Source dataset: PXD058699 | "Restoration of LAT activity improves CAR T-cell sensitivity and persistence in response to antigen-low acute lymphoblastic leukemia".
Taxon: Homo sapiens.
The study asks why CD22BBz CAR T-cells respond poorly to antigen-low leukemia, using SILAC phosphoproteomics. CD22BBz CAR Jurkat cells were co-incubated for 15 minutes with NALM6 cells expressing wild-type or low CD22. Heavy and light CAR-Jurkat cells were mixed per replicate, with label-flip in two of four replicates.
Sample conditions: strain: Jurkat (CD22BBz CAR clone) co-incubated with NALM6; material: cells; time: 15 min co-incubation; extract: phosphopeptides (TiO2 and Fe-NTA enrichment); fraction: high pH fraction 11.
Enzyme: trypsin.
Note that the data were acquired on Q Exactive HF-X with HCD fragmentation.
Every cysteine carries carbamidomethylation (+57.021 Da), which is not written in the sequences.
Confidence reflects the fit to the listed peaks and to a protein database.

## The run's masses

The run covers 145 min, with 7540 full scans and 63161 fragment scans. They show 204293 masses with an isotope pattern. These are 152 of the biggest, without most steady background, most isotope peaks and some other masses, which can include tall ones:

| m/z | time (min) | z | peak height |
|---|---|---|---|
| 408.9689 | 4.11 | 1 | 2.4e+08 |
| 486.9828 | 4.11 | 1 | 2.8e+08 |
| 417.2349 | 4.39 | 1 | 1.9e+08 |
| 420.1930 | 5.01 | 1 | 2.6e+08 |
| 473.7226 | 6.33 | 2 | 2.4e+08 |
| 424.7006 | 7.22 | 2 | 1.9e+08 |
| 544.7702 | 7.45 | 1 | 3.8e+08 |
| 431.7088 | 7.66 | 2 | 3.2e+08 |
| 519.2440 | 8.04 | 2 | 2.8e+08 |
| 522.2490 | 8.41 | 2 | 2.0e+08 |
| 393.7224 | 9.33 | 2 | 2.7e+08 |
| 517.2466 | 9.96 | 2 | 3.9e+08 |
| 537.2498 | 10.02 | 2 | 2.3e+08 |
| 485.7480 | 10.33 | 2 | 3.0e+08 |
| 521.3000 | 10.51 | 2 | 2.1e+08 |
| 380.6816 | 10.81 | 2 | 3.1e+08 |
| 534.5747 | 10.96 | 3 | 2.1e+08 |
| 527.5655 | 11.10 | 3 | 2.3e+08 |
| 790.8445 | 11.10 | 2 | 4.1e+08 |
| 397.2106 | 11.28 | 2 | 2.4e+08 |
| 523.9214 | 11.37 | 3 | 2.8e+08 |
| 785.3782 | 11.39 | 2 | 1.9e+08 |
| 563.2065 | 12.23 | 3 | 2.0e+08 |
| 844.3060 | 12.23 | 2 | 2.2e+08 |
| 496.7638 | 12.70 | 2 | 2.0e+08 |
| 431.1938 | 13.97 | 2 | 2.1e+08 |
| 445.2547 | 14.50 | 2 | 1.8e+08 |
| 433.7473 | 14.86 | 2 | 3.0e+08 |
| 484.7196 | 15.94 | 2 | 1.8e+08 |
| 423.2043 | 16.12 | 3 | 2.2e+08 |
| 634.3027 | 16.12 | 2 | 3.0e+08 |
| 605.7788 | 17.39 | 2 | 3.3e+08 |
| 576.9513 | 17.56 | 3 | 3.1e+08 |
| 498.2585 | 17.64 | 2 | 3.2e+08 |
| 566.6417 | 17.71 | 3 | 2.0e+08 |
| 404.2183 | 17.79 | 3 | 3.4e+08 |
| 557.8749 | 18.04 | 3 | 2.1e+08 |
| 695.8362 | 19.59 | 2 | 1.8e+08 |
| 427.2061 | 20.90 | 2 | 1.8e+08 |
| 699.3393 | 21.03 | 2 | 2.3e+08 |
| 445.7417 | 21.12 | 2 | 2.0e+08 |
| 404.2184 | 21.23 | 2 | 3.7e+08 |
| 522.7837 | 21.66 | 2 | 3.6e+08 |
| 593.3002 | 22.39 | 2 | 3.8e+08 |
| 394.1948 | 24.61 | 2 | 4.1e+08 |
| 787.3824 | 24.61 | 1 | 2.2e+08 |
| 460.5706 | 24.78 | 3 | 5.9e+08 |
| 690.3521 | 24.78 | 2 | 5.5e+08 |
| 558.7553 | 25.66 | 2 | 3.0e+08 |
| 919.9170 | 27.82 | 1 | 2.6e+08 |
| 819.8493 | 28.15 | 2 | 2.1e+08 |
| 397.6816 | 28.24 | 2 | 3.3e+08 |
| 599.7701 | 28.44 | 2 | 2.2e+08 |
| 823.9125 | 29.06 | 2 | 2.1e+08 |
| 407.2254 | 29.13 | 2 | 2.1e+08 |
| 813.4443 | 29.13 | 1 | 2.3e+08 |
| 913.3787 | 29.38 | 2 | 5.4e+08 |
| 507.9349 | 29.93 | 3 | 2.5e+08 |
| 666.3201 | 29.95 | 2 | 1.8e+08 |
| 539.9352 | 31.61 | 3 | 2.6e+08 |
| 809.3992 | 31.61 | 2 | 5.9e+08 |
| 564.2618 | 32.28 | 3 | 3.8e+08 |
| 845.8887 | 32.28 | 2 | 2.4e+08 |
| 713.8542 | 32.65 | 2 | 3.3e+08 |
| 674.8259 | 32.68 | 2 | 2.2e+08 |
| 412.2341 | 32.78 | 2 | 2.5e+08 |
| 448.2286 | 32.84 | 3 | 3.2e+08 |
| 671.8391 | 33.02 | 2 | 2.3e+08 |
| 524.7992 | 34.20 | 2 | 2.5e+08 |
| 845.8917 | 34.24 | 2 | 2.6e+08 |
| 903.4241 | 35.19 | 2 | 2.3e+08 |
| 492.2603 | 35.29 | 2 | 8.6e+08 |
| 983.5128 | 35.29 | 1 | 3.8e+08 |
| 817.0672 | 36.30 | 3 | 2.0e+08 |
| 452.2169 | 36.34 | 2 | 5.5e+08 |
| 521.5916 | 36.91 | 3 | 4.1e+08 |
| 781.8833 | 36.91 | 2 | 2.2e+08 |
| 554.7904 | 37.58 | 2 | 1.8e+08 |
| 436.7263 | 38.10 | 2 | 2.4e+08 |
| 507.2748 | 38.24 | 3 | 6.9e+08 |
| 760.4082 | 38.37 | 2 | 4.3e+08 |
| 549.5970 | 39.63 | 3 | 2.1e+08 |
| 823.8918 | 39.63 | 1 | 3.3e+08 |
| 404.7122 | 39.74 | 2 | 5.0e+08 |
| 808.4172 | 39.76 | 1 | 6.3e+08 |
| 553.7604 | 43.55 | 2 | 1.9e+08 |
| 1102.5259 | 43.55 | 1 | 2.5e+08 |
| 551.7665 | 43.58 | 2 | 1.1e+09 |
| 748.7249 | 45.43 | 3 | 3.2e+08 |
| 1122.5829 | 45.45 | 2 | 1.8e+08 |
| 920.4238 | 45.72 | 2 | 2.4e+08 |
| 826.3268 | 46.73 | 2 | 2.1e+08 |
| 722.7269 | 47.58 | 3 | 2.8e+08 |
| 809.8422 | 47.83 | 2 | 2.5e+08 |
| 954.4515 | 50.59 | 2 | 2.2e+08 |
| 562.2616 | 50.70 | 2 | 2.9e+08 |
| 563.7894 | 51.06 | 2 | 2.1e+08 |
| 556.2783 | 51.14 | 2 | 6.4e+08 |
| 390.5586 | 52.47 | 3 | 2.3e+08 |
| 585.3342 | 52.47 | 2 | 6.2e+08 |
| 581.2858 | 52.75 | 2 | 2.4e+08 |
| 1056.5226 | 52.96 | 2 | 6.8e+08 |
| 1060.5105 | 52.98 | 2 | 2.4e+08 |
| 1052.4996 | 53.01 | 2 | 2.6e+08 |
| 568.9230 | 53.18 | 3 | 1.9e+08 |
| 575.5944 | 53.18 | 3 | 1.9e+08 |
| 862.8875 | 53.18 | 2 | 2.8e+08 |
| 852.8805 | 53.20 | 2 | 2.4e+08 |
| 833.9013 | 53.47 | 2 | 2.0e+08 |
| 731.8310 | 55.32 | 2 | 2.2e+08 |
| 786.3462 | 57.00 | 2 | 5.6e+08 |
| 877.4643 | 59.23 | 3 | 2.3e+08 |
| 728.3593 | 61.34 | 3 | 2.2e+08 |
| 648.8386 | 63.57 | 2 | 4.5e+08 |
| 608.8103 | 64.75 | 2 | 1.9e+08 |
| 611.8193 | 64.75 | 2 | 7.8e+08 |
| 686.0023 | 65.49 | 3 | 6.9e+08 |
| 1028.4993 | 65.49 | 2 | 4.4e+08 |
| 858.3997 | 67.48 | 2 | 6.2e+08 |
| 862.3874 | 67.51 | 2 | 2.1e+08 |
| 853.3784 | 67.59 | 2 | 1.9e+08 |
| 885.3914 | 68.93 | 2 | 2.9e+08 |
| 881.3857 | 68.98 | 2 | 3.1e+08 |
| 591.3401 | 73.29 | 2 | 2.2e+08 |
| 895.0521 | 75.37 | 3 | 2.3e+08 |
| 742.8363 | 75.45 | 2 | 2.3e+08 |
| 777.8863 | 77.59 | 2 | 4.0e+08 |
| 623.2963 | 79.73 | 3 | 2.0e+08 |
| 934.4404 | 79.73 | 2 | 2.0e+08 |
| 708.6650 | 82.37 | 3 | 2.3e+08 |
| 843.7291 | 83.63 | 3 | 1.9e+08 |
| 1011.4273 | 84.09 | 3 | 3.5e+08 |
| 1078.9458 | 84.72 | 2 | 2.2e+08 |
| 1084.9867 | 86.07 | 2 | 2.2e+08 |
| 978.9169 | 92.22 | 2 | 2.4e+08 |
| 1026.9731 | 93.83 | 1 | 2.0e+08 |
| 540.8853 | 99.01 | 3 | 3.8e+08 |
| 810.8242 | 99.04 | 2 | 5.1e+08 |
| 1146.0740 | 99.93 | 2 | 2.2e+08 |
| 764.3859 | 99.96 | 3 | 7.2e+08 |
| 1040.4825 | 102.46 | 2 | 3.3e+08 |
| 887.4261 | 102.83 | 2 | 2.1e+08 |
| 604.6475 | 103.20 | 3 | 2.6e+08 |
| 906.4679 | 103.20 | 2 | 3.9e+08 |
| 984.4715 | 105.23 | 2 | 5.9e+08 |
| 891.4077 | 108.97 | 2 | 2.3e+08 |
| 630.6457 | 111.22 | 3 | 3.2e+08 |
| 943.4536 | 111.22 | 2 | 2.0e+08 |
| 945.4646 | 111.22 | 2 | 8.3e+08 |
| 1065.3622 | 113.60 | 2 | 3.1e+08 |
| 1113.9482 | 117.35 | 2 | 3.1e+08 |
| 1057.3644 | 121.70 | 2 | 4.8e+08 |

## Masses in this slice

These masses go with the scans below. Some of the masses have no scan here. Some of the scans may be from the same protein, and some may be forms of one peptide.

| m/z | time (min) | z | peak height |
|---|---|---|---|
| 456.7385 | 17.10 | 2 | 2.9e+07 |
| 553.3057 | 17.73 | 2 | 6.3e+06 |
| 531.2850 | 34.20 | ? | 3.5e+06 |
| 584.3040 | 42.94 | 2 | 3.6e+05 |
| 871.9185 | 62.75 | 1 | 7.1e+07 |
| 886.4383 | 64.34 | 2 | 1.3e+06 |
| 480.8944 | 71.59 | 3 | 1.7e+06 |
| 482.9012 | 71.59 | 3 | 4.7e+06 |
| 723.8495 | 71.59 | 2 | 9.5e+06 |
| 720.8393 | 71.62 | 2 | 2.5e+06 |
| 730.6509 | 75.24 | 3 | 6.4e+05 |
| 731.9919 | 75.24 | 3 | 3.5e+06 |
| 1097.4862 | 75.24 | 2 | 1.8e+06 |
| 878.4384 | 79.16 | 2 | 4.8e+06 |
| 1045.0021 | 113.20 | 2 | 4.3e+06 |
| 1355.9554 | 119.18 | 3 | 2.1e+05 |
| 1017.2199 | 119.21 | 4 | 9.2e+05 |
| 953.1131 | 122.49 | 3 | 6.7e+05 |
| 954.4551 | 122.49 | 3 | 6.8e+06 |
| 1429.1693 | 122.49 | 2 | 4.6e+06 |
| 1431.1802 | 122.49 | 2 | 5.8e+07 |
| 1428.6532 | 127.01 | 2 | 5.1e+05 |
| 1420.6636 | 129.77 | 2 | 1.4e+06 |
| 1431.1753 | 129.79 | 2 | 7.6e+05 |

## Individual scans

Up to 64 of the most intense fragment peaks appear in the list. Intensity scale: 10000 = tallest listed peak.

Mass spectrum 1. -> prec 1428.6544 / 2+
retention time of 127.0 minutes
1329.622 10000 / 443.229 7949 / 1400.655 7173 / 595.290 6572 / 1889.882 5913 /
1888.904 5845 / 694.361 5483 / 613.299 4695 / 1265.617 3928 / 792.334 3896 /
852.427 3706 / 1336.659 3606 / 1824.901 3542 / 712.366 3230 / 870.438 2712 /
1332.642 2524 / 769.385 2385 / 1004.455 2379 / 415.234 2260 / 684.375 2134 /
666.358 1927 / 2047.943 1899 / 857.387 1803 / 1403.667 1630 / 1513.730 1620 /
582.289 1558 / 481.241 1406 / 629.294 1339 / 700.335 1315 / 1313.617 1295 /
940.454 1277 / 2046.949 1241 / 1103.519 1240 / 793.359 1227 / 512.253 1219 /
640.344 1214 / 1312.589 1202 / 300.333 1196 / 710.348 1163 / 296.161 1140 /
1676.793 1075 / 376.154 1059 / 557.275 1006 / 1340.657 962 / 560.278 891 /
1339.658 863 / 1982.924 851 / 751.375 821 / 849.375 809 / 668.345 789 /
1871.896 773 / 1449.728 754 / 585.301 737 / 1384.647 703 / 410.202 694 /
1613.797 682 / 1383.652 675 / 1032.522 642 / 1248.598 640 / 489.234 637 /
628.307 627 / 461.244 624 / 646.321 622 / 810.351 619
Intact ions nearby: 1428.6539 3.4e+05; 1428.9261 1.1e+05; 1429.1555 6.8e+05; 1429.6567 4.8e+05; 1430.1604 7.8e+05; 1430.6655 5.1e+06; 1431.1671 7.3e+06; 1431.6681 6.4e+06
Assignment: (pyro)-QLAFS(ph)TVGTPDYIAPEVFM(ox)QTGYNK, good; (pyro)-QLAFST(ph)VGTPDYIAPEVFM(ox)QTGYNK, speculative
Source protein: Serine/threonine-protein kinase 38 (STK38, Q15208)
Peak annotations, taking the likeliest candidate:
- 296.16: b3
- 376.15: int(PDY)
- 415.23: a4
- 443.23: b4
- 481.24: y4
- 489.23: int(PDYI)
- 512.25: b5-H3PO4
- 582.29: y5
- 613.30: b6-H3PO4
- 710.35: y6
- 712.37: b7-H3PO4
- 769.39: b8-H3PO4
- 792.33: b7-H2O
- 810.35: b7
- 857.39: y7
- 870.44: b9-H3PO4
- 940.45: y8-CH4SO
- 1004.46: y8
- 1103.52: y9
- 1265.62: y11-CH4SO
- 1312.59: y11-NH3
- 1329.62: y11
- 1336.66: y12-CH4SO
- 1400.66: y12
- 1513.73: y13
- 1676.79: y14
- 1888.90: y16
- 2046.95: y18
- 2047.94: y18 iso1

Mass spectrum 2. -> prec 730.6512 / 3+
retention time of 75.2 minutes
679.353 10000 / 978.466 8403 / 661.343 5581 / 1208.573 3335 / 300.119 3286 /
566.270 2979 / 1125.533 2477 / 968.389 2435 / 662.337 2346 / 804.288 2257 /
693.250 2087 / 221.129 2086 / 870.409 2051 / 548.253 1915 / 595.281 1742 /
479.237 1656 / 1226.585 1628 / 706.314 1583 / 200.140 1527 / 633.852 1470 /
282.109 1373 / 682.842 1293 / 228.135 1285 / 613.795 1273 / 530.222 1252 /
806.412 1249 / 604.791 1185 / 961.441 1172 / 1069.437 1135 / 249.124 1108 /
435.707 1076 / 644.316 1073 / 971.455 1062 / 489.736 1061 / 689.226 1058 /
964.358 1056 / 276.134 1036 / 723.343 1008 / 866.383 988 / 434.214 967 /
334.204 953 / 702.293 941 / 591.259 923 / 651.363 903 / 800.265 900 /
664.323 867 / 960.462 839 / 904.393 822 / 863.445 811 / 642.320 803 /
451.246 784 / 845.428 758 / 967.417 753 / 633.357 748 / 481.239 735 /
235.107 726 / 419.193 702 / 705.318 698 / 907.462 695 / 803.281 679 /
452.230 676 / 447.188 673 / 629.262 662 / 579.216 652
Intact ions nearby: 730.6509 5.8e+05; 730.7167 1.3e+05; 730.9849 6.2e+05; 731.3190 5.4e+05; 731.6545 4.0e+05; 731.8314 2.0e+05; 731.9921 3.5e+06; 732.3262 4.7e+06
Assignment: NLNHSLPSDFTFQNM(ox)NS(ph)K, firm
Source protein: Serine/threonine-protein kinase 38 (STK38, Q15208)
Peak annotations:
- 200.14: a2
- 221.13: int(FT-CO)
- 228.14: b2
- 249.12: int(FT)
- 276.13: int(FQ)
- 282.11: int(PSD-H2O)
- 300.12: int(PSD)
- 447.19: int(PSDF)
- 479.24: b4
- 489.74: b9^2
- 548.25: b5-H2O
- 566.27: b5
- 591.26: y5-H3PO4
- 604.79: b11-H2O^2
- 613.80: b11^2
- 661.34: b6-H2O
- 679.35: b6
- 800.27: y6-NH3
- 845.43: b8-H2O
- 863.45: b8
- 866.38: y7-H3PO4
- 960.46: b9-H2O
- 961.44: b9-NH3
- 964.36: y7
- 978.47: b9
- 1125.53: b10
- 1208.57: b11-H2O
- 1226.59: b11

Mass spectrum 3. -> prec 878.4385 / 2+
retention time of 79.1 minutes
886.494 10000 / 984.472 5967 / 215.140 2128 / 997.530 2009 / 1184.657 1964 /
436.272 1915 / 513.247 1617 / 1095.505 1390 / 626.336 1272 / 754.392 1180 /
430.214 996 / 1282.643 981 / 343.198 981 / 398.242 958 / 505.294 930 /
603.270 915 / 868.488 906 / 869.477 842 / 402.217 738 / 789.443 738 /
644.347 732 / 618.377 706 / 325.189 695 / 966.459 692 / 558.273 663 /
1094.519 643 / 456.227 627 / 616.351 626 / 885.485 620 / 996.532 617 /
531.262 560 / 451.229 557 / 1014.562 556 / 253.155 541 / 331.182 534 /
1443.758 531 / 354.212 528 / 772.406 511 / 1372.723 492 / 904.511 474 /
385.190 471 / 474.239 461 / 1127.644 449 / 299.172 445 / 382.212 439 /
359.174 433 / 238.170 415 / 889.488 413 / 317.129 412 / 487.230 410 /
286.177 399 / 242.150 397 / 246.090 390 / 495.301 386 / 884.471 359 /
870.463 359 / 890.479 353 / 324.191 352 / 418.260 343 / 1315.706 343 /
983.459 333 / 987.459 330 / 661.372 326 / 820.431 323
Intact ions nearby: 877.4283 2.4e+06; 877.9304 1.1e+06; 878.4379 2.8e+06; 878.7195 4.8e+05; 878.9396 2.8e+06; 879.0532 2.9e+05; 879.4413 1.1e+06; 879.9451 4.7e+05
Assignment: TLAGMGLQPGNIS(ph)PTSK(+4), firm
Source protein: Protein kinase C eta type (PRKCH, P24723)
Peak annotations:
- 215.14: b2
- 238.17: y2
- 242.15: int(LQ)
- 246.09: int(GMG)
- 286.18: b3
- 299.17: int(GLQ)
- 317.13: int(AGMG)
- 325.19: b4-H2O
- 343.20: b4
- 359.17: int(GMGL)
- 382.21: int(PGNI)
- 418.26: y4-H2O
- 430.21: int(MGLQ)
- 436.27: y4
- 456.23: b5-H2O
- 474.24: b5
- 505.29: y5-H3PO4
- 513.25: b6-H2O
- 531.26: b6
- 603.27: y5
- 616.35: a7
- 618.38: y6-H3PO4
- 626.34: b7-H2O
- 644.35: b7
- 754.39: b8-H2O
- 772.41: b8
- 789.44: y8-H3PO4
- 886.49: y9-H3PO4
- 966.46: y9-H2O
- 984.47: y9
- 1014.56: y10-H3PO4
- 1094.52: y10-H2O
- 1095.51: y10-NH3
- 1127.64: y11-H3PO4
- 1184.66: y12-H3PO4
- 1282.64: y12
- 1315.71: y13-H3PO4
- 1372.72: y14-H3PO4
- 1443.76: y15-H3PO4

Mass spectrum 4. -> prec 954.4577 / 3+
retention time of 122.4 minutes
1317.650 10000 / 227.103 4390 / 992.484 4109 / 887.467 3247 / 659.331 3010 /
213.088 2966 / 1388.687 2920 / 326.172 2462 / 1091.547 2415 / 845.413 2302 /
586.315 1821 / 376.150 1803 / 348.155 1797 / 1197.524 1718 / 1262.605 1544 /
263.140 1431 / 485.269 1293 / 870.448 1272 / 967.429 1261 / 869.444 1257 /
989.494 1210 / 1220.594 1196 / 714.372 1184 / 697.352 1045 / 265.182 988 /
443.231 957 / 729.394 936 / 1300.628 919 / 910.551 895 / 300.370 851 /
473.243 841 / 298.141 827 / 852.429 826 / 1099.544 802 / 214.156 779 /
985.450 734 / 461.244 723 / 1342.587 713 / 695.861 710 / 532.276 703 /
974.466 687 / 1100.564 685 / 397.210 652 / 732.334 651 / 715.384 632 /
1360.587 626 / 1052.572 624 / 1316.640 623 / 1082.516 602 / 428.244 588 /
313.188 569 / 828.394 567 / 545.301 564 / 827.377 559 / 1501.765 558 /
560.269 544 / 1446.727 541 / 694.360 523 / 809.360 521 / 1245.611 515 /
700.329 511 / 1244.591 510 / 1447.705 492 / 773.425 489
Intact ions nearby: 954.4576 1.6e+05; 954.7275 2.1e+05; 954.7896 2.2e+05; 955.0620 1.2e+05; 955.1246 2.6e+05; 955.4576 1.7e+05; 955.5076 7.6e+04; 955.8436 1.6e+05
Assignment: QLAFS(ph)TVGTPDYIAPEVFMQTGYNK(+4), fair; QLAFST(ph)VGTPDYIAPEVFMQTGYNK(+4), speculative
Source protein: Serine/threonine-protein kinase 38 (STK38, Q15208)
Peak annotations, taking the likeliest candidate:
- 213.09: int(PD)
- 214.16: a2
- 227.10: int(PE)
- 265.18: y2
- 298.14: int(APE)
- 313.19: b3
- 326.17: int(PEV)
- 376.15: int(PDY)
- 397.21: int(APEV)
- 428.24: y3
- 443.23: b4-NH3
- 473.24: int(PEVF)
- 485.27: y4
- 560.27: int(PDYIA)
- 586.32: y5
- 659.33: y11^2
- 697.35: y6-NH3
- 714.37: y6
- 729.39: b7-H3PO4
- 809.36: b7-H2O
- 827.38: b7
- 828.39: y7-NH3
- 845.41: y7
- 887.47: b9-H3PO4
- 967.43: b9-H2O
- 974.47: y8-H2O
- 985.45: b9
- 989.49: y17^2
- 992.48: y8
- 1091.55: y9
- 1099.54: b11-H3PO4
- 1197.52: b11
- 1220.59: y10
- 1262.61: b12-H3PO4
- 1300.63: y11-NH3
- 1317.65: y11
- 1342.59: b12-H2O
- 1360.59: b12
- 1388.69: y12
- 1446.73: b14-H3PO4
- 1501.77: y13

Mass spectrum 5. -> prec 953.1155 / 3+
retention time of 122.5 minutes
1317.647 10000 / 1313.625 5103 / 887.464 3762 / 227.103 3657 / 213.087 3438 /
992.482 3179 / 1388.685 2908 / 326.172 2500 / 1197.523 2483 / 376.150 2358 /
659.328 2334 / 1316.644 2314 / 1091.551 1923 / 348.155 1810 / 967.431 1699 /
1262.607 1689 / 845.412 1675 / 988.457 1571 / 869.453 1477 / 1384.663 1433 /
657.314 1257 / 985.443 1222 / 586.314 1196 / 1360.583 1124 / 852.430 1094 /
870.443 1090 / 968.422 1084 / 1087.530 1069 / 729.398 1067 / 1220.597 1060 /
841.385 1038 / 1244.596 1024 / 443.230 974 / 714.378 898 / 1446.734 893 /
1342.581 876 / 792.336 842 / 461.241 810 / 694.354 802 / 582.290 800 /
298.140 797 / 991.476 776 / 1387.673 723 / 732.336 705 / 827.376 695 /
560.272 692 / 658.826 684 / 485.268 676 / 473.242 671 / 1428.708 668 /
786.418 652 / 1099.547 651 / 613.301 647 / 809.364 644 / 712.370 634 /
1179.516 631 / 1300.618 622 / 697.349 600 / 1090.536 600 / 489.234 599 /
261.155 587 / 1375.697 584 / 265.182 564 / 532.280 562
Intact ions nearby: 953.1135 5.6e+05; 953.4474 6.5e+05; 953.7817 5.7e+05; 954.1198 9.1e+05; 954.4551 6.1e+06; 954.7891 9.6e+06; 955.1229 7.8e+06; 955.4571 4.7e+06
Assignment: QLAFS(ph)TVGTPDYIAPEVFMQTGYNK, good; QLAFST(ph)VGTPDYIAPEVFMQTGYNK, speculative
Source protein: Serine/threonine-protein kinase 38 (STK38, Q15208)
Peak annotations, taking the likeliest candidate:
- 261.16: y2
- 298.14: int(APE)
- 326.17: int(PEV)
- 376.15: int(PDY)
- 443.23: b4-NH3
- 473.24: int(PEVF)
- 489.23: int(PDYI)
- 560.27: int(PDYIA)
- 582.29: y5
- 657.31: y11^2
- 729.40: b7-H3PO4
- 732.34: int(PEVFMQ)
- 786.42: b8-H3PO4
- 809.36: b7-H2O
- 827.38: b7
- 841.39: y7
- 887.46: b9-H3PO4
- 967.43: b9-H2O
- 968.42: b9-NH3
- 985.44: b9
- 988.46: y8
- 1087.53: y9
- 1099.55: b11-H3PO4
- 1179.52: b11-H2O
- 1197.52: b11
- 1262.61: b12-H3PO4
- 1313.63: y11
- 1342.58: b12-H2O
- 1360.58: b12
- 1375.70: b13-H3PO4
- 1384.66: y12
- 1446.73: b14-H3PO4

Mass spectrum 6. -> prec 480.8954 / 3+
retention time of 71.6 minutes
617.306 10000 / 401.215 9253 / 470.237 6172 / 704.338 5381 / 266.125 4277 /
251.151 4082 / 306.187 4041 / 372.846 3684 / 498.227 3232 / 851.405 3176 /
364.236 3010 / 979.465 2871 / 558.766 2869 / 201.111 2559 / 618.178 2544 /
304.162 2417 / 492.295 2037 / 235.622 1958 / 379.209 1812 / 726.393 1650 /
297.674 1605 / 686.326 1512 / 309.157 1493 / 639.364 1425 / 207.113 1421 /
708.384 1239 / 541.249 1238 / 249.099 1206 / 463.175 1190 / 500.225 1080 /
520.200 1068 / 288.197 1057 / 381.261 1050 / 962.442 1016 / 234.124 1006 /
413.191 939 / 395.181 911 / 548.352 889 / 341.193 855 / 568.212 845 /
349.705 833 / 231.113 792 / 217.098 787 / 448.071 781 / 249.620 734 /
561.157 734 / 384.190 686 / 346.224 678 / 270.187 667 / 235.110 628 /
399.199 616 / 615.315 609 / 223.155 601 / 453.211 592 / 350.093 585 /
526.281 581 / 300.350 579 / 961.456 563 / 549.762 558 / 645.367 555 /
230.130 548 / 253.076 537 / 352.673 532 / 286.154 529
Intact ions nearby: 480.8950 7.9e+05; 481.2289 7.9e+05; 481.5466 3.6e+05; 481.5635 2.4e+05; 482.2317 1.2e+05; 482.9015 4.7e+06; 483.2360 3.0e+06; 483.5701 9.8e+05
Assignment: LLHQFSFS(ph)PER, firm
Source protein: Anaphase-promoting complex subunit 2 (ANAPC2, Q9UJX6)
Peak annotations:
- 201.11: y3^2
- 207.11: int(FS-CO)
- 217.10: int(FS-H2O)
- 223.16: int(LH-CO)
- 235.11: int(FS)
- 235.62: y4-H3PO4^2
- 251.15: int(LH)
- 266.13: int(HQ)
- 286.15: y2-H2O
- 304.16: y2
- 309.16: y5-H3PO4^2
- 346.22: b3-H2O
- 352.67: y6-H3PO4^2
- 364.24: b3
- 379.21: int(LHQ)
- 384.19: y3-NH3
- 401.22: y3
- 470.24: y4-H3PO4
- 492.30: b4
- 500.23: int(HQFS)
- 526.28: int(LHQF)
- 558.77: y9-H3PO4^2
- 568.21: y4
- 615.32: y10-H3PO4^2
- 617.31: y5-H3PO4
- 639.36: b5
- 704.34: y6-H3PO4
- 708.38: b6-H2O
- 726.39: b6
- 851.41: y7-H3PO4
- 979.47: y8-H3PO4

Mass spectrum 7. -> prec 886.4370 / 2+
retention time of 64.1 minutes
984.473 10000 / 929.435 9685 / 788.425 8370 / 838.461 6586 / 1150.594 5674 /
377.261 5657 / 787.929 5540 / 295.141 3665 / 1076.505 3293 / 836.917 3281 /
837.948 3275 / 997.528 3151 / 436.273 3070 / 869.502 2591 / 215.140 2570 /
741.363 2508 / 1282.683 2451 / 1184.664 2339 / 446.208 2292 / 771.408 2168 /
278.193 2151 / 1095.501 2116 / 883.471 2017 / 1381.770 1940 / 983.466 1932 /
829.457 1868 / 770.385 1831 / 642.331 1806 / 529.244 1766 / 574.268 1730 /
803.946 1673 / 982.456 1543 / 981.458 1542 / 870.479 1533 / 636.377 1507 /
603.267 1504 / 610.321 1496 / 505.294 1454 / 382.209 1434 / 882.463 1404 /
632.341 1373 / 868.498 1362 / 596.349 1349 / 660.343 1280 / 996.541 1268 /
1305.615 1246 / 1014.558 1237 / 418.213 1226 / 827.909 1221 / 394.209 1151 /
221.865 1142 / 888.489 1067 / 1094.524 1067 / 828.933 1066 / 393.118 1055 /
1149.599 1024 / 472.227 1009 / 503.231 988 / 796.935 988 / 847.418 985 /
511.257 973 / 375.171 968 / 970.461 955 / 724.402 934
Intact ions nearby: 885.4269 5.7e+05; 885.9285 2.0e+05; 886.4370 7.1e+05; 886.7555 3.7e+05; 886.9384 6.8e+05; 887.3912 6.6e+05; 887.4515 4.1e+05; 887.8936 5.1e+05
Against scan 3, the neutral mass is about 16.00 Da heavier. Shared peaks include scan 3's b2, y4, y5 and y9. Shifted by that mass: that scan's b7 to 660.34.
Assignment: TLAGM(ox)GLQPGNIS(ph)PTSK(+4), good
Source protein: Protein kinase C eta type (PRKCH, P24723)
Peak annotations:
- 215.14: b2
- 375.17: int(GM(ox)GL)
- 382.21: int(PGNI)
- 436.27: y4
- 446.21: int(M(ox)GLQ)
- 472.23: b5-H2O
- 505.29: y5-H3PO4
- 529.24: b6-H2O
- 603.27: y5
- 632.34: a7
- 642.33: b7-H2O
- 660.34: b7
- 724.40: b8-CH4SO
- 770.39: b8-H2O
- 984.47: y9
- 1014.56: y10-H3PO4
- 1094.52: y10-H2O
- 1095.50: y10-NH3
- 1184.66: y12-H3PO4

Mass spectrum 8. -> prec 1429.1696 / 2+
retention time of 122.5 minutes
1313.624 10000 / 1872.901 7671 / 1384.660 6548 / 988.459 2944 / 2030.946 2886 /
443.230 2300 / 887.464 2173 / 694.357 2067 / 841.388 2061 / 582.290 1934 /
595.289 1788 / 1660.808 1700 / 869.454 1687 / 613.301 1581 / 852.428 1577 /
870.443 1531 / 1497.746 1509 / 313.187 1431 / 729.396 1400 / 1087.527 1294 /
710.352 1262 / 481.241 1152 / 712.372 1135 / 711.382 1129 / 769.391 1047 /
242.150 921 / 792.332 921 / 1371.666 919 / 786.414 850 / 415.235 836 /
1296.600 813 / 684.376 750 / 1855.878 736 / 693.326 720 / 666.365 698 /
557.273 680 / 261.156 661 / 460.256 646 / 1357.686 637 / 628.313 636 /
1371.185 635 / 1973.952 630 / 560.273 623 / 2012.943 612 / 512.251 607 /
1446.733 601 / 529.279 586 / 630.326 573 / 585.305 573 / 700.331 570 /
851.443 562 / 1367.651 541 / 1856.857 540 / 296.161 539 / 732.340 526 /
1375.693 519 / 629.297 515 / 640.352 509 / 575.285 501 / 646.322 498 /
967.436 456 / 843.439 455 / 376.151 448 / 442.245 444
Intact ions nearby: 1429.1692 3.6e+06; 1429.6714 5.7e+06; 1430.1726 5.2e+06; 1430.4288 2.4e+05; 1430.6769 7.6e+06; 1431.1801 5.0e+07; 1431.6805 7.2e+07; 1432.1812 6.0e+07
Same neutral mass as scan 5, at another charge and at about the same time. Recurring here: scan 5's y2, y5, y7, y8, y9, y11 and y12.
Assignment: QLAFS(ph)TVGTPDYIAPEVFMQTGYNK, fair; QLAFST(ph)VGTPDYIAPEVFMQTGYNK, speculative
Source protein: Serine/threonine-protein kinase 38 (STK38, Q15208)
Peak annotations, taking the likeliest candidate:
- 242.15: b2
- 261.16: y2
- 296.16: b3-NH3
- 313.19: b3
- 376.15: int(PDY)
- 442.25: b4-H2O
- 443.23: b4-NH3
- 460.26: b4
- 481.24: y4
- 529.28: b5-H3PO4
- 560.27: int(PDYIA)
- 582.29: y5
- 630.33: b6-H3PO4
- 693.33: y6-NH3
- 710.35: y6
- 729.40: b7-H3PO4
- 732.34: int(PEVFMQ)
- 786.41: b8-H3PO4
- 841.39: y7
- 887.46: b9-H3PO4
- 967.44: b9-H2O
- 988.46: y8
- 1087.53: y9
- 1296.60: y11-NH3
- 1313.62: y11
- 1375.69: b13-H3PO4
- 1384.66: y12
- 1446.73: b14-H3PO4
- 1497.75: y13
- 1660.81: y14
- 1855.88: y16-NH3
- 1872.90: y16
- 1973.95: y17
- 2012.94: y18-H2O
- 2030.95: y18

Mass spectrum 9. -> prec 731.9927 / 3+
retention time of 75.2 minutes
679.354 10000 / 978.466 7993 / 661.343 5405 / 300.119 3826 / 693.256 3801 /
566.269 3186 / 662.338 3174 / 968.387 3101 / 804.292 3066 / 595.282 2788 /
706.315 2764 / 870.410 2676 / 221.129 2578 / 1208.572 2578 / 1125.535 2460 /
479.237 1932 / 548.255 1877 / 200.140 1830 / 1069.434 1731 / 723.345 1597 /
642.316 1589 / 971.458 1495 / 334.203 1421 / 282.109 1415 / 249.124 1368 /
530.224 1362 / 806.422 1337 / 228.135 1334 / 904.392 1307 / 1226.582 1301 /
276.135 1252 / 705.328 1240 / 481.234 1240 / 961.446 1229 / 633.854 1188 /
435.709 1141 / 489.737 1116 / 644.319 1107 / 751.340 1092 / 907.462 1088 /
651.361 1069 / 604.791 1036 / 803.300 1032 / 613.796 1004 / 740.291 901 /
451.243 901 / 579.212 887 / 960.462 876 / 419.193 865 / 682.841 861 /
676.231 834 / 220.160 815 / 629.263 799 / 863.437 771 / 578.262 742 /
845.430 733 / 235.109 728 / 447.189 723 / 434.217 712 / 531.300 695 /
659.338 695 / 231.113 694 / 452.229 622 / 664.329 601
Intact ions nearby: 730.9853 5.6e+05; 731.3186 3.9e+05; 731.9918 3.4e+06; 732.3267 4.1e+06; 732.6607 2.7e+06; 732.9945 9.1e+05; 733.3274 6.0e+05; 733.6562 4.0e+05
Compared with scan 2, the neutral mass is about 4.02 Da heavier. The peaks in common include scan 2's b5, b6, b8, b9, b9^2, b10, b11 and b11^2. Shifted by that mass: scan 2's y7 to 968.39.
Assignment: NLNHSLPSDFTFQNM(ox)NS(ph)K(+4), firm
Source protein: Serine/threonine-protein kinase 38 (STK38, Q15208)
Peak annotations:
- 200.14: a2
- 220.16: y2-H3PO4
- 221.13: int(FT-CO)
- 228.14: b2
- 231.11: int(FT-H2O)
- 249.12: int(FT)
- 276.14: int(FQ)
- 282.11: int(PSD-H2O)
- 300.12: int(PSD)
- 334.20: y3-H3PO4
- 435.71: y7-H3PO4^2
- 447.19: int(PSDF)
- 451.24: a4
- 452.23: int(LNHS)
- 479.24: b4
- 481.23: y4-H3PO4
- 489.74: b9^2
- 548.26: b5-H2O
- 566.27: b5
- 579.21: y4
- 595.28: y5-H3PO4
- 604.79: b11-H2O^2
- 613.80: b11^2
- 629.26: y5-CH4SO
- 651.36: a6
- 661.34: b6-H2O
- 676.23: y5-NH3
- 679.35: b6
- 693.26: y5
- 723.35: y6-H3PO4
- 803.30: y6-H2O
- 804.29: y6-NH3
- 845.43: b8-H2O
- 863.44: b8
- 870.41: y7-H3PO4
- 904.39: y7-CH4SO
- 960.46: b9-H2O
- 961.45: b9-NH3
- 968.39: y7
- 971.46: y8-H3PO4
- 978.47: b9
- 1069.43: y8
- 1125.54: b10
- 1208.57: b11-H2O
- 1226.58: b11

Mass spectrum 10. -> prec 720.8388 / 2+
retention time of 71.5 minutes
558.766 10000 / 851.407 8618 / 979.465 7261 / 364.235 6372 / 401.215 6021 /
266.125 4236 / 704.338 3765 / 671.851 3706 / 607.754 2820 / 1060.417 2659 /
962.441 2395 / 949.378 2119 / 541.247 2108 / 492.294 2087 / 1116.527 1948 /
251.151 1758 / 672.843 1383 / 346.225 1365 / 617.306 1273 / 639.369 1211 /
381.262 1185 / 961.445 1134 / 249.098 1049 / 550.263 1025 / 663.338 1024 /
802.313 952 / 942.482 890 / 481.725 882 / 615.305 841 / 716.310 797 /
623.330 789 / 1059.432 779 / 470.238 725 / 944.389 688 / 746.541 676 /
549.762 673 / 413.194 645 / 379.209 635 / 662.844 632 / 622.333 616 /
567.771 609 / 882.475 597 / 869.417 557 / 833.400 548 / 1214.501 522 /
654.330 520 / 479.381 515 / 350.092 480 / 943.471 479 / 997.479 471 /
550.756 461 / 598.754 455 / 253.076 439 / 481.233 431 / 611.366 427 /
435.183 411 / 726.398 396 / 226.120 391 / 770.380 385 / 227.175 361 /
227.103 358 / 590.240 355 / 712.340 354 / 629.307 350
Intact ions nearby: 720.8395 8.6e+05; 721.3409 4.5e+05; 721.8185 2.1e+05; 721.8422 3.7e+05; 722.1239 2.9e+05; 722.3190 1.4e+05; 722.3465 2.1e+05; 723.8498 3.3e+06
The same neutral mass as scan 6, at another charge and at about the same time. Shared peaks include that scan's b3, b4, b5, b6 and y3.
Assignment: LLHQFSFS(ph)PER, firm
Source protein: Anaphase-promoting complex subunit 2 (ANAPC2, Q9UJX6)
Peak annotations:
- 227.10: int(PE)
- 227.18: b2
- 251.15: int(LH)
- 266.13: int(HQ)
- 346.23: b3-H2O
- 364.24: b3
- 379.21: int(LHQ)
- 401.22: y3
- 413.19: int(HQF)
- 470.24: y4-H3PO4
- 492.29: b4
- 558.77: y9-H3PO4^2
- 598.75: y9-H2O^2
- 607.75: y9^2
- 611.37: a5
- 615.31: y10-H3PO4^2
- 617.31: y5-H3PO4
- 622.33: b5-NH3
- 639.37: b5
- 671.85: precursor-H3PO4^2
- 704.34: y6-H3PO4
- 726.40: b6
- 802.31: y6
- 851.41: y7-H3PO4
- 942.48: b8-H3PO4
- 949.38: y7
- 979.47: y8-H3PO4
- 1059.43: y8-H2O
- 1060.42: y8-NH3
- 1116.53: y9-H3PO4
- 1214.50: y9

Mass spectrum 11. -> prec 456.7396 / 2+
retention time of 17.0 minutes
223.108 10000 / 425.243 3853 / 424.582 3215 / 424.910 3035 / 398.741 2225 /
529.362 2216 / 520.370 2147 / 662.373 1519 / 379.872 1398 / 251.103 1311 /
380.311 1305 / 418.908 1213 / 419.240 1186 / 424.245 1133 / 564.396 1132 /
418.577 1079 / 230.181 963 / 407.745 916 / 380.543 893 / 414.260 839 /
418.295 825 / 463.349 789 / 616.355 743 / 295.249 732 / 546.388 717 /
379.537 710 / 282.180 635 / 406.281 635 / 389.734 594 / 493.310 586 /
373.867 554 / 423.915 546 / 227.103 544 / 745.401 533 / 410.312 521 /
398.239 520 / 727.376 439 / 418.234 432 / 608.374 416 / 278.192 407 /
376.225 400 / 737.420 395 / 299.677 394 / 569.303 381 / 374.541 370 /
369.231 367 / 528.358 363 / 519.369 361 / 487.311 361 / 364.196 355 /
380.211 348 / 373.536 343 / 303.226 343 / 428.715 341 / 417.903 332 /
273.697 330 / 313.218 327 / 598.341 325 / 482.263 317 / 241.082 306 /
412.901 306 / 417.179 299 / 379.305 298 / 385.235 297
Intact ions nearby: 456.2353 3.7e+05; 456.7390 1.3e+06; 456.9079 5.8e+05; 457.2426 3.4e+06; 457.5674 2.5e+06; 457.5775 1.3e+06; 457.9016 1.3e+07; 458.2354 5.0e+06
Assignment: unknown

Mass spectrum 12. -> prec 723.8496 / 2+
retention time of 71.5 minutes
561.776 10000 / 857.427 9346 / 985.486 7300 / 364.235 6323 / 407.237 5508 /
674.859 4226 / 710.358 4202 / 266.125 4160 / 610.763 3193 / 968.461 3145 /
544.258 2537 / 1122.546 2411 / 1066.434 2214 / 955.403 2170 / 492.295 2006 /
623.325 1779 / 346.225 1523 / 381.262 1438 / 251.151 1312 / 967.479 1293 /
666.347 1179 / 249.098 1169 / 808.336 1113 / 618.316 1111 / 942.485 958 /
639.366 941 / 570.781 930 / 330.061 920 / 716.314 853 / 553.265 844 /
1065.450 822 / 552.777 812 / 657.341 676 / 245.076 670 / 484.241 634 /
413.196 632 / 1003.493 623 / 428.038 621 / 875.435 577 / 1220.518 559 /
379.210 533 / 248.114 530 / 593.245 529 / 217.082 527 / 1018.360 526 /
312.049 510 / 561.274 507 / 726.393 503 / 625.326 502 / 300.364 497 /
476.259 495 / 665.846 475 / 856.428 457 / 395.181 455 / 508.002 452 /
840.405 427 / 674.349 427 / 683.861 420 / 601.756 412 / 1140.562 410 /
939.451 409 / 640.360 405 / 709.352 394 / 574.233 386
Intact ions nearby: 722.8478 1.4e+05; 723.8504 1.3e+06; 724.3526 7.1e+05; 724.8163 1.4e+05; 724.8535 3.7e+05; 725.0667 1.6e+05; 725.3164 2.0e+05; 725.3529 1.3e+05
Relative to scan 6, this peptide measures about 6.02 Da heavier. The peaks in common include that scan's b3, b4, b5 and b6. Moved by the same mass: scan 6's y3 to 407.24, y4 to 574.23.
Assignment: LLHQFSFS(ph)PER(+6), firm
Source protein: Anaphase-promoting complex subunit 2 (ANAPC2, Q9UJX6)
Peak annotations:
- 251.15: int(LH)
- 266.13: int(HQ)
- 346.23: b3-H2O
- 364.24: b3
- 379.21: int(LHQ)
- 407.24: y3
- 413.20: int(HQF)
- 476.26: y4-H3PO4
- 492.30: b4
- 561.78: y9-H3PO4^2
- 574.23: y4
- 601.76: y9-H2O^2
- 610.76: y9^2
- 618.32: y10-H3PO4^2
- 623.33: y5-H3PO4
- 639.37: b5
- 674.86: precursor-H3PO4^2
- 710.36: y6-H3PO4
- 726.39: b6
- 808.34: y6
- 856.43: b7-NH3
- 857.43: y7-H3PO4
- 942.49: b8-H3PO4
- 955.40: y7
- 985.49: y8-H3PO4
- 1065.45: y8-H2O
- 1066.43: y8-NH3
- 1122.55: y9-H3PO4
- 1220.52: y9

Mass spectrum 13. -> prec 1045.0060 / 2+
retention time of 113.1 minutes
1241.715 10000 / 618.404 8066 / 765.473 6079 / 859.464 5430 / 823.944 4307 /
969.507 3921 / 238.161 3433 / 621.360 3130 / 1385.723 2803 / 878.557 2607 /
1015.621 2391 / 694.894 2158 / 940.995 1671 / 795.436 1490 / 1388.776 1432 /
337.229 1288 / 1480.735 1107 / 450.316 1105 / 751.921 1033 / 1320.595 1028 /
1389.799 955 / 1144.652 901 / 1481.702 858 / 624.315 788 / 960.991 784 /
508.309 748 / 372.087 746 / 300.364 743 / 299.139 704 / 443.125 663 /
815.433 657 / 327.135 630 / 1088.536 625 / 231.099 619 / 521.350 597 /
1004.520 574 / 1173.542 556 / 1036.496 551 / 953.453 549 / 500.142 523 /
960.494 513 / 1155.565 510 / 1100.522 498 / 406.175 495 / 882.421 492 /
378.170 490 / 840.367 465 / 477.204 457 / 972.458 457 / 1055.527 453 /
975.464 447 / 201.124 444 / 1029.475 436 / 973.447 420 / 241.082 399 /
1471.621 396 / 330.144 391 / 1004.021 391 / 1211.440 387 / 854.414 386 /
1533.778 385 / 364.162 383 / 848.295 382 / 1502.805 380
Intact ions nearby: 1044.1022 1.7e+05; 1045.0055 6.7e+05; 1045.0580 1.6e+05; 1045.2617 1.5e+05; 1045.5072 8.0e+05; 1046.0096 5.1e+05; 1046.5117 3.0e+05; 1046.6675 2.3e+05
Assignment: YYTEFPTVLDITAEDPSK, tentative
Source protein: Histone acetyltransferase type B catalytic subunit (HAT1, O14929), if the peptide is right
Peak annotations:
- 299.14: a2
- 327.14: b2
- 975.46: y9
- 1036.50: precursor-NH3^2
- 1088.54: y10
- 1385.72: y13

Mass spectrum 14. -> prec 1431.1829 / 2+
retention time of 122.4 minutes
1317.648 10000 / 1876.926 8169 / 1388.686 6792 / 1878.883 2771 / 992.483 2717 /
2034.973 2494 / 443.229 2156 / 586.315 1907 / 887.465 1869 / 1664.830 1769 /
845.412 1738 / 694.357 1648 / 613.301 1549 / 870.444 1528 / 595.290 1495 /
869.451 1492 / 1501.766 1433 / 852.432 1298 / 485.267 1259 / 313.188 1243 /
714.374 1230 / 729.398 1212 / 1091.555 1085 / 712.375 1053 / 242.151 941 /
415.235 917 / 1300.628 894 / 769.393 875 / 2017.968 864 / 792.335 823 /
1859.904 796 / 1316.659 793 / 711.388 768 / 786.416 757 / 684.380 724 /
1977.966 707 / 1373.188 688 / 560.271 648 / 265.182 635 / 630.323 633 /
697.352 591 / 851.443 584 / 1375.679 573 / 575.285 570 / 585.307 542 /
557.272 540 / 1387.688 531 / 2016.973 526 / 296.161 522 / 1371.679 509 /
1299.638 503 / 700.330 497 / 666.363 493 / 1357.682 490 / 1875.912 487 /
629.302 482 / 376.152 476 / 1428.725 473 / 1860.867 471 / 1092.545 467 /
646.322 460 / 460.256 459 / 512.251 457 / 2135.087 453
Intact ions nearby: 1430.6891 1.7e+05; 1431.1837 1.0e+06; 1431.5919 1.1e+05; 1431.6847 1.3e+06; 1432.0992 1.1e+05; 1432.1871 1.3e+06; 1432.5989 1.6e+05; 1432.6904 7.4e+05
Against scan 5, this peptide measures about 4.03 Da heavier. Shifted by that mass: scan 5's y2 to 265.18, y5 to 586.32, y7 to 845.41, y8 to 992.48, y9 to 1091.56.
Assignment: QLAFS(ph)TVGTPDYIAPEVFMQTGYNK(+4), tentative; QLAFST(ph)VGTPDYIAPEVFMQTGYNK(+4), tentative
Source protein: Serine/threonine-protein kinase 38 (STK38, Q15208)
Peak annotations, taking the likeliest candidate:
- 242.15: b2
- 265.18: y2
- 296.16: b3-NH3
- 313.19: b3
- 376.15: int(PDY)
- 443.23: b4-NH3
- 460.26: b4
- 485.27: y4
- 560.27: int(PDYIA)
- 586.32: y5
- 630.32: b6-H3PO4
- 697.35: y6-NH3
- 714.37: y6
- 729.40: b7-H3PO4
- 786.42: b8-H3PO4
- 845.41: y7
- 887.47: b9-H3PO4
- 992.48: y8
- 1091.56: y9
- 1299.64: y11-H2O
- 1300.63: y11-NH3
- 1317.65: y11
- 1388.69: y12
- 1501.77: y13
- 1664.83: y14
- 1859.90: y16-NH3
- 1876.93: y16
- 1977.97: y17
- 2017.97: y18-NH3
- 2034.97: y18

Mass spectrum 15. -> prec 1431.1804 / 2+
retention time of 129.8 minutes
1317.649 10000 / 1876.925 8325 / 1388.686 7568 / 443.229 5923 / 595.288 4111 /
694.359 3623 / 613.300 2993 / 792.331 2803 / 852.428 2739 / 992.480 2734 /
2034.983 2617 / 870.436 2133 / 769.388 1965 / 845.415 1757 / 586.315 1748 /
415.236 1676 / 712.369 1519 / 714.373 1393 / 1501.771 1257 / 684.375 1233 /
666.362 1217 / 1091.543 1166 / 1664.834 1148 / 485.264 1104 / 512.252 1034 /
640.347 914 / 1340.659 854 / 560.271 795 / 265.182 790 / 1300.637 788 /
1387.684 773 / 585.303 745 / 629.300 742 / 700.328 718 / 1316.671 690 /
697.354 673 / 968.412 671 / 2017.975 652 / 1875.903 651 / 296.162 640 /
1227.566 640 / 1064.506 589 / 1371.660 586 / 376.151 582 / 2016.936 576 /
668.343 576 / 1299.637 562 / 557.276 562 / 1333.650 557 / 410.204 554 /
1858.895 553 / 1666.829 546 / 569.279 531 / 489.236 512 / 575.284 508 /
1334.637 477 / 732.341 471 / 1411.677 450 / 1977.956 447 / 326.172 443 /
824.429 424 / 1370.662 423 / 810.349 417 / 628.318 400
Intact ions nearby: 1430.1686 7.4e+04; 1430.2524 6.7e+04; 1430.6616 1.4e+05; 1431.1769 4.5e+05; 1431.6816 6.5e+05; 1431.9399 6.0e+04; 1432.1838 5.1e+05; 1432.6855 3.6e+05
Compared with scan 5, the neutral mass is about 4.02 Da heavier. Moved by the same mass: scan 5's y2 to 265.18, y5 to 586.32, y7 to 845.42, y8 to 992.48, y9 to 1091.54.
Assignment: QLAFS(ph)TVGTPDYIAPEVFMQTGYNK(+4), fair; QLAFST(ph)VGTPDYIAPEVFMQTGYNK(+4), speculative
Source protein: Serine/threonine-protein kinase 38 (STK38, Q15208)
Peak annotations, taking the likeliest candidate:
- 265.18: y2
- 296.16: b3-NH3
- 326.17: int(PEV)
- 376.15: int(PDY)
- 443.23: b4-NH3
- 485.26: y4
- 489.24: int(PDYI)
- 560.27: int(PDYIA)
- 586.32: y5
- 697.35: y6-NH3
- 714.37: y6
- 732.34: int(PEVFMQ)
- 810.35: b7-NH3
- 845.42: y7
- 968.41: b9-NH3
- 992.48: y8
- 1091.54: y9
- 1299.64: y11-H2O
- 1300.64: y11-H2O iso1
- 1317.65: y11
- 1371.66: y12-NH3
- 1388.69: y12
- 1501.77: y13
- 1664.83: y14
- 1858.90: y16-H2O
- 1876.93: y16
- 1977.96: y17
- 2016.94: b18
- 2034.98: y18

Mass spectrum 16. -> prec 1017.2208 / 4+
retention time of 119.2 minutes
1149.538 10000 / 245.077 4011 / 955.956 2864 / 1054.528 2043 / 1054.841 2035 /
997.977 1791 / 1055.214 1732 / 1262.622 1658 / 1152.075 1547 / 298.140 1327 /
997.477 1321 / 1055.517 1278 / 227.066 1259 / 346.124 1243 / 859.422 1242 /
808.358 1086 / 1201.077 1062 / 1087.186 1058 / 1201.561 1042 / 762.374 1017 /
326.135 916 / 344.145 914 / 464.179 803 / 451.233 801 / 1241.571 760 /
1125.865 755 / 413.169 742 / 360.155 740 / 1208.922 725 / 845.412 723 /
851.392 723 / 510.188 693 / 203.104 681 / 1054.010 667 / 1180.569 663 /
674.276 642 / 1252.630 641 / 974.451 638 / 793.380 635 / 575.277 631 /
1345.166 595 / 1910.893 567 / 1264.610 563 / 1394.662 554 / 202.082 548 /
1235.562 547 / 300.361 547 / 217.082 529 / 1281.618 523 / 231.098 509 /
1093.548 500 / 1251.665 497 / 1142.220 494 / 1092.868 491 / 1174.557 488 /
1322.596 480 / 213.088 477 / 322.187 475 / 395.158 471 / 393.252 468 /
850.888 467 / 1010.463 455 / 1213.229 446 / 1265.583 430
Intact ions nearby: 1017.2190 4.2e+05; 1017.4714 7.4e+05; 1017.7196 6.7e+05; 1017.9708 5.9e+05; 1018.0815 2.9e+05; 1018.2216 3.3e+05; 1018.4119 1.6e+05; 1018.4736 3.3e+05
Assignment: EDVSNFDPDFIKEEPVLT(ph)PIDEGHLPMINQDEFR, firm
Source protein: Protein kinase C eta type (PRKCH, P24723)
Peak annotations:
- 202.08: int(SN)
- 213.09: int(DP)
- 217.08: a2
- 227.07: b2-H2O
- 245.08: b2
- 322.19: y2
- 326.14: b3-H2O
- 344.15: b3
- 360.16: int(FDP)
- 413.17: b4-H2O
- 451.23: y3
- 464.18: int(SNFD)
- 575.28: y9^2
- 674.28: b6-H2O
- 793.38: y13^2
- 808.36: y6
- 850.89: y14^2
- 851.39: y14^2 iso1
- 955.96: y16^2
- 997.48: y17-H3PO4^2
- 997.98: y17-H3PO4^2 iso1
- 1054.01: y18-H3PO4^2
- 1054.84: y26^3
- 1087.19: y27^3
- 1149.54: y9
- 1152.08: y20-H3PO4^2
- 1174.56: y29^3
- 1201.08: y20^2
- 1241.57: y31^3
- 1262.62: y10
- 1265.58: y21^2
- 1345.17: y23-H3PO4^2
- 1910.89: y16

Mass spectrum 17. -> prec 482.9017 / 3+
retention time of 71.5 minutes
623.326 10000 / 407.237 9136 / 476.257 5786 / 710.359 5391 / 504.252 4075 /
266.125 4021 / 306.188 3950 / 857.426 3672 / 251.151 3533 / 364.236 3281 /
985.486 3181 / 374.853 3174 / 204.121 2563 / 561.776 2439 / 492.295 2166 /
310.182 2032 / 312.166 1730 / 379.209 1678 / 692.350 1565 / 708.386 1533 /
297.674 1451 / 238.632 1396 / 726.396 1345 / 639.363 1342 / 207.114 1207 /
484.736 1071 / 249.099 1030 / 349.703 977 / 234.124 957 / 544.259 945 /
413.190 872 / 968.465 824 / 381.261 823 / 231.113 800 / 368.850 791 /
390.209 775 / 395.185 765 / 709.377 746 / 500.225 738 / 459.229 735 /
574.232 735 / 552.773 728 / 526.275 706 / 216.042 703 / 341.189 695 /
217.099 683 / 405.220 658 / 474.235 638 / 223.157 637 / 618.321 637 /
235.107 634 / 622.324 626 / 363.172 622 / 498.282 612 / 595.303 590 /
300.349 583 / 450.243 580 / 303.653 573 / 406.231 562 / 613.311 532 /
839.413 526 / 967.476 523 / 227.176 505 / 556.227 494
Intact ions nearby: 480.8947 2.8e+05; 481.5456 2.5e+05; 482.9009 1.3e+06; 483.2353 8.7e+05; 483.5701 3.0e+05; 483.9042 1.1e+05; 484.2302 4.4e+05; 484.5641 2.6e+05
The same neutral mass as scan 12, at another charge and at about the same time. Shared peaks include scan 12's b3, b4, b5, b6, y3 and y4.
Assignment: LLHQFSFS(ph)PER(+6), firm
Source protein: Anaphase-promoting complex subunit 2 (ANAPC2, Q9UJX6)
Peak annotations:
- 204.12: y3^2
- 207.11: int(FS-CO)
- 217.10: int(FS-H2O)
- 223.16: int(LH-CO)
- 227.18: b2
- 235.11: int(FS)
- 238.63: y4-H3PO4^2
- 251.15: int(LH)
- 266.13: int(HQ)
- 310.18: y2
- 312.17: y5-H3PO4^2
- 364.24: b3
- 379.21: int(LHQ)
- 390.21: y3-NH3
- 407.24: y3
- 450.24: precursor-H3PO4^3
- 476.26: y4-H3PO4
- 492.30: b4
- 500.23: int(HQFS)
- 526.28: int(LHQF)
- 556.23: y4-H2O
- 561.78: y9-H3PO4^2
- 574.23: y4
- 618.32: y10-H3PO4^2
- 623.33: y5-H3PO4
- 639.36: b5
- 708.39: b6-H2O
- 710.36: y6-H3PO4
- 726.40: b6
- 857.43: y7-H3PO4
- 985.49: y8-H3PO4

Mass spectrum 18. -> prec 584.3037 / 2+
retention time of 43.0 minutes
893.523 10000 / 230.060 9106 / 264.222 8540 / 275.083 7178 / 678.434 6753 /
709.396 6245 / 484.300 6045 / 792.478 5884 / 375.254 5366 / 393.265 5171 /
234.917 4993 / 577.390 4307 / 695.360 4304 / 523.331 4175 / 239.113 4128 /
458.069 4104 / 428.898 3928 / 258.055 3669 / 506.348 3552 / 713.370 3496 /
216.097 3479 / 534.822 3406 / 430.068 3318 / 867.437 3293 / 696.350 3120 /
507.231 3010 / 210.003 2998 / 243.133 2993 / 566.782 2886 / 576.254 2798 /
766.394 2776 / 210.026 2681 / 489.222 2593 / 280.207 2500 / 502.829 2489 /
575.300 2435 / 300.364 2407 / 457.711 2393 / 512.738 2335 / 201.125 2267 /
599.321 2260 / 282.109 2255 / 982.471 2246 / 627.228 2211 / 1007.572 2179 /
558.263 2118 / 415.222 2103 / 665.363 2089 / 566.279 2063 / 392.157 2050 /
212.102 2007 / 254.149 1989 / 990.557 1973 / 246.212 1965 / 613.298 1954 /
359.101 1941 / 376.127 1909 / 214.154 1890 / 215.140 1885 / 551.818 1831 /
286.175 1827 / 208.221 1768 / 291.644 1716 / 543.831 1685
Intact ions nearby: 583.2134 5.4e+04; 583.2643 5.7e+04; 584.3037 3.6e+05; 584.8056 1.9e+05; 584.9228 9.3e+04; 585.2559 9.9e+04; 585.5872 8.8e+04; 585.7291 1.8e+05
Assignment: CNTNTAIELK(+4), firm
Source protein: Histone acetyltransferase type B catalytic subunit (HAT1, O14929)
Peak annotations:
- 246.21: y2-H2O
- 258.06: b2-NH3
- 264.22: y2
- 275.08: b2
- 286.18: int(TAI)
- 359.10: b3-NH3
- 375.25: y3-H2O
- 376.13: b3
- 393.27: y3
- 415.22: int(TAIE)
- 506.35: y4
- 575.30: precursor-H2O^2
- 577.39: y5
- 678.43: y6
- 792.48: y7
- 893.52: y8
- 990.56: y9-NH3
- 1007.57: y9

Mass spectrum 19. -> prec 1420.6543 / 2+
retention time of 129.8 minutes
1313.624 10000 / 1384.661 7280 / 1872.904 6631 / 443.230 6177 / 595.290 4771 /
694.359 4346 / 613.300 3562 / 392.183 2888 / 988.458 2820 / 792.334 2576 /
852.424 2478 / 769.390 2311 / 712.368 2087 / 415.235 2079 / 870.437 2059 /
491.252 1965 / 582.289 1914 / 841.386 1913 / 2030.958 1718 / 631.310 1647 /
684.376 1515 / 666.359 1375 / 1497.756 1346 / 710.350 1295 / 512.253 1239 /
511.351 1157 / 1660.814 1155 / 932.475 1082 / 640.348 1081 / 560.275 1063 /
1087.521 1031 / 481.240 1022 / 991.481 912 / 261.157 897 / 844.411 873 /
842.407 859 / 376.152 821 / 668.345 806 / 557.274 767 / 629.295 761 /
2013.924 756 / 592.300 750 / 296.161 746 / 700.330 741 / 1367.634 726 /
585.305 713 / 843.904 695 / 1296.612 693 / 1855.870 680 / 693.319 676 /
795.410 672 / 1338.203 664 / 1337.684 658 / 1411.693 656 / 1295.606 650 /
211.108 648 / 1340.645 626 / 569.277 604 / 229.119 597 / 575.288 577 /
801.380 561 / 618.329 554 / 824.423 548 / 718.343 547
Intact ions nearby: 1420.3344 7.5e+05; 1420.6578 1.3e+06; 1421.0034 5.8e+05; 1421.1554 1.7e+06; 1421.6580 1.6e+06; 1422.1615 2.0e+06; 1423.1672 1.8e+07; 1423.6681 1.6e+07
Against scan 1, the neutral mass is about 16.00 Da lighter. Recurring here: scan 1's b3, b4, y4, y5 and y6. Shifted by that mass: that scan's y7 to 841.39, y8 to 988.46, y9 to 1087.52, y11 to 1313.62, y12 to 1384.66.
Assignment: (pyro)-QLAFS(ph)TVGTPDYIAPEVFMQTGYNK, good; (pyro)-QLAFST(ph)VGTPDYIAPEVFMQTGYNK, speculative
Source protein: Serine/threonine-protein kinase 38 (STK38, Q15208)
Peak annotations, taking the likeliest candidate:
- 211.11: int(EV-H2O)
- 229.12: int(EV)
- 261.16: y2
- 296.16: b3
- 376.15: int(PDY)
- 392.18: int(DYI)
- 415.24: a4
- 443.23: b4
- 481.24: y4
- 512.25: b5-H3PO4
- 560.28: int(PDYIA)
- 582.29: y5
- 613.30: b6-H3PO4
- 693.32: y6-NH3
- 710.35: y6
- 712.37: b7-H3PO4
- 769.39: b8-H3PO4
- 792.33: b7-H2O
- 841.39: y7
- 870.44: b9-H3PO4
- 988.46: y8
- 1087.52: y9
- 1295.61: y11-H2O
- 1296.61: y11-H2O iso1
- 1313.62: y11
- 1367.63: y12-NH3
- 1384.66: y12
- 1497.76: y13
- 1660.81: y14
- 1855.87: y16-NH3
- 1872.90: y16
- 2013.92: y18-NH3
- 2030.96: y18

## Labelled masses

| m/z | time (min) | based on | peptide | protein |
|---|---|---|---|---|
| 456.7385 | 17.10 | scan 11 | unknown | - |
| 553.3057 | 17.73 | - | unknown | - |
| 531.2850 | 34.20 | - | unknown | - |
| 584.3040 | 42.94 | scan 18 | CNTNTAIELK(+4) | HAT1 |
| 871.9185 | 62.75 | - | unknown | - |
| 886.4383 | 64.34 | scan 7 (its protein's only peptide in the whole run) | TLAGM(ox)GLQPGNIS(ph)PTSK(+4) | PRKCH (rests on one peptide) |
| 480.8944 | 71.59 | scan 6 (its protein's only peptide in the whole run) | LLHQFSFS(ph)PER | ANAPC2 (rests on one peptide) |
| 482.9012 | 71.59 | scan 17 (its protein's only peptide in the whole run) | LLHQFSFS(ph)PER(+6) | ANAPC2 (rests on one peptide) |
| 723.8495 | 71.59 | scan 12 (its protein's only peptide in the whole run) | LLHQFSFS(ph)PER(+6) | ANAPC2 (rests on one peptide) |
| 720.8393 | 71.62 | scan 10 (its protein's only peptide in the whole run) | LLHQFSFS(ph)PER | ANAPC2 (rests on one peptide) |
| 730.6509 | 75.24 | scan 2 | NLNHSLPSDFTFQNM(ox)NS(ph)K | STK38 |
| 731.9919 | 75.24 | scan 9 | NLNHSLPSDFTFQNM(ox)NS(ph)K(+4) | STK38 |
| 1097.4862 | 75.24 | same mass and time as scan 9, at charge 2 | NLNHSLPSDFTFQNM(ox)NS(ph)K(+4) | STK38 |
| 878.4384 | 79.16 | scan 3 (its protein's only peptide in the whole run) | TLAGMGLQPGNIS(ph)PTSK(+4) | PRKCH (rests on one peptide) |
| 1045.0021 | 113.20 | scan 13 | YYTEFPTVLDITAEDPSK (only a guess) | HAT1, if the peptide is right |
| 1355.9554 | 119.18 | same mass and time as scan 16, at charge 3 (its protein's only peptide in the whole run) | EDVSNFDPDFIKEEPVLT(ph)PIDEGHLPMINQDEFR | PRKCH (rests on one peptide) |
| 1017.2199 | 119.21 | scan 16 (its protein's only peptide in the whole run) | EDVSNFDPDFIKEEPVLT(ph)PIDEGHLPMINQDEFR | PRKCH (rests on one peptide) |
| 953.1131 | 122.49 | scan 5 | QLAFS(ph)TVGTPDYIAPEVFMQTGYNK (site uncertain) | STK38 |
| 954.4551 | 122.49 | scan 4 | QLAFS(ph)TVGTPDYIAPEVFMQTGYNK(+4) (site uncertain) | STK38 |
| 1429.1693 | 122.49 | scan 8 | QLAFS(ph)TVGTPDYIAPEVFMQTGYNK (site uncertain) | STK38 |
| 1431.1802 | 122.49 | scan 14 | QLAFS(ph)TVGTPDYIAPEVFMQTGYNK(+4) (site uncertain) | STK38 |
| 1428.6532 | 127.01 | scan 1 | (pyro)-QLAFS(ph)TVGTPDYIAPEVFM(ox)QTGYNK (site uncertain) | STK38 |
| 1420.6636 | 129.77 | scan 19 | (pyro)-QLAFS(ph)TVGTPDYIAPEVFMQTGYNK (site uncertain) | STK38 |
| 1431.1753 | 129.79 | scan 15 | QLAFS(ph)TVGTPDYIAPEVFMQTGYNK(+4) (site uncertain) | STK38 |

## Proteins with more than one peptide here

- Scans 1, 2, 4, 5, 8, 9, 14, 15 and 19: 2 peptides of Serine/threonine-protein kinase 38 (STK38, Q15208). These scans cover residues 248-265 and 277-301 of its 465 residues.
- Scans 3, 7 and 16: 2 peptides of Protein kinase C eta type (PRKCH, P24723). These scans cover residues 305-321 and 639-672 of its 683 residues.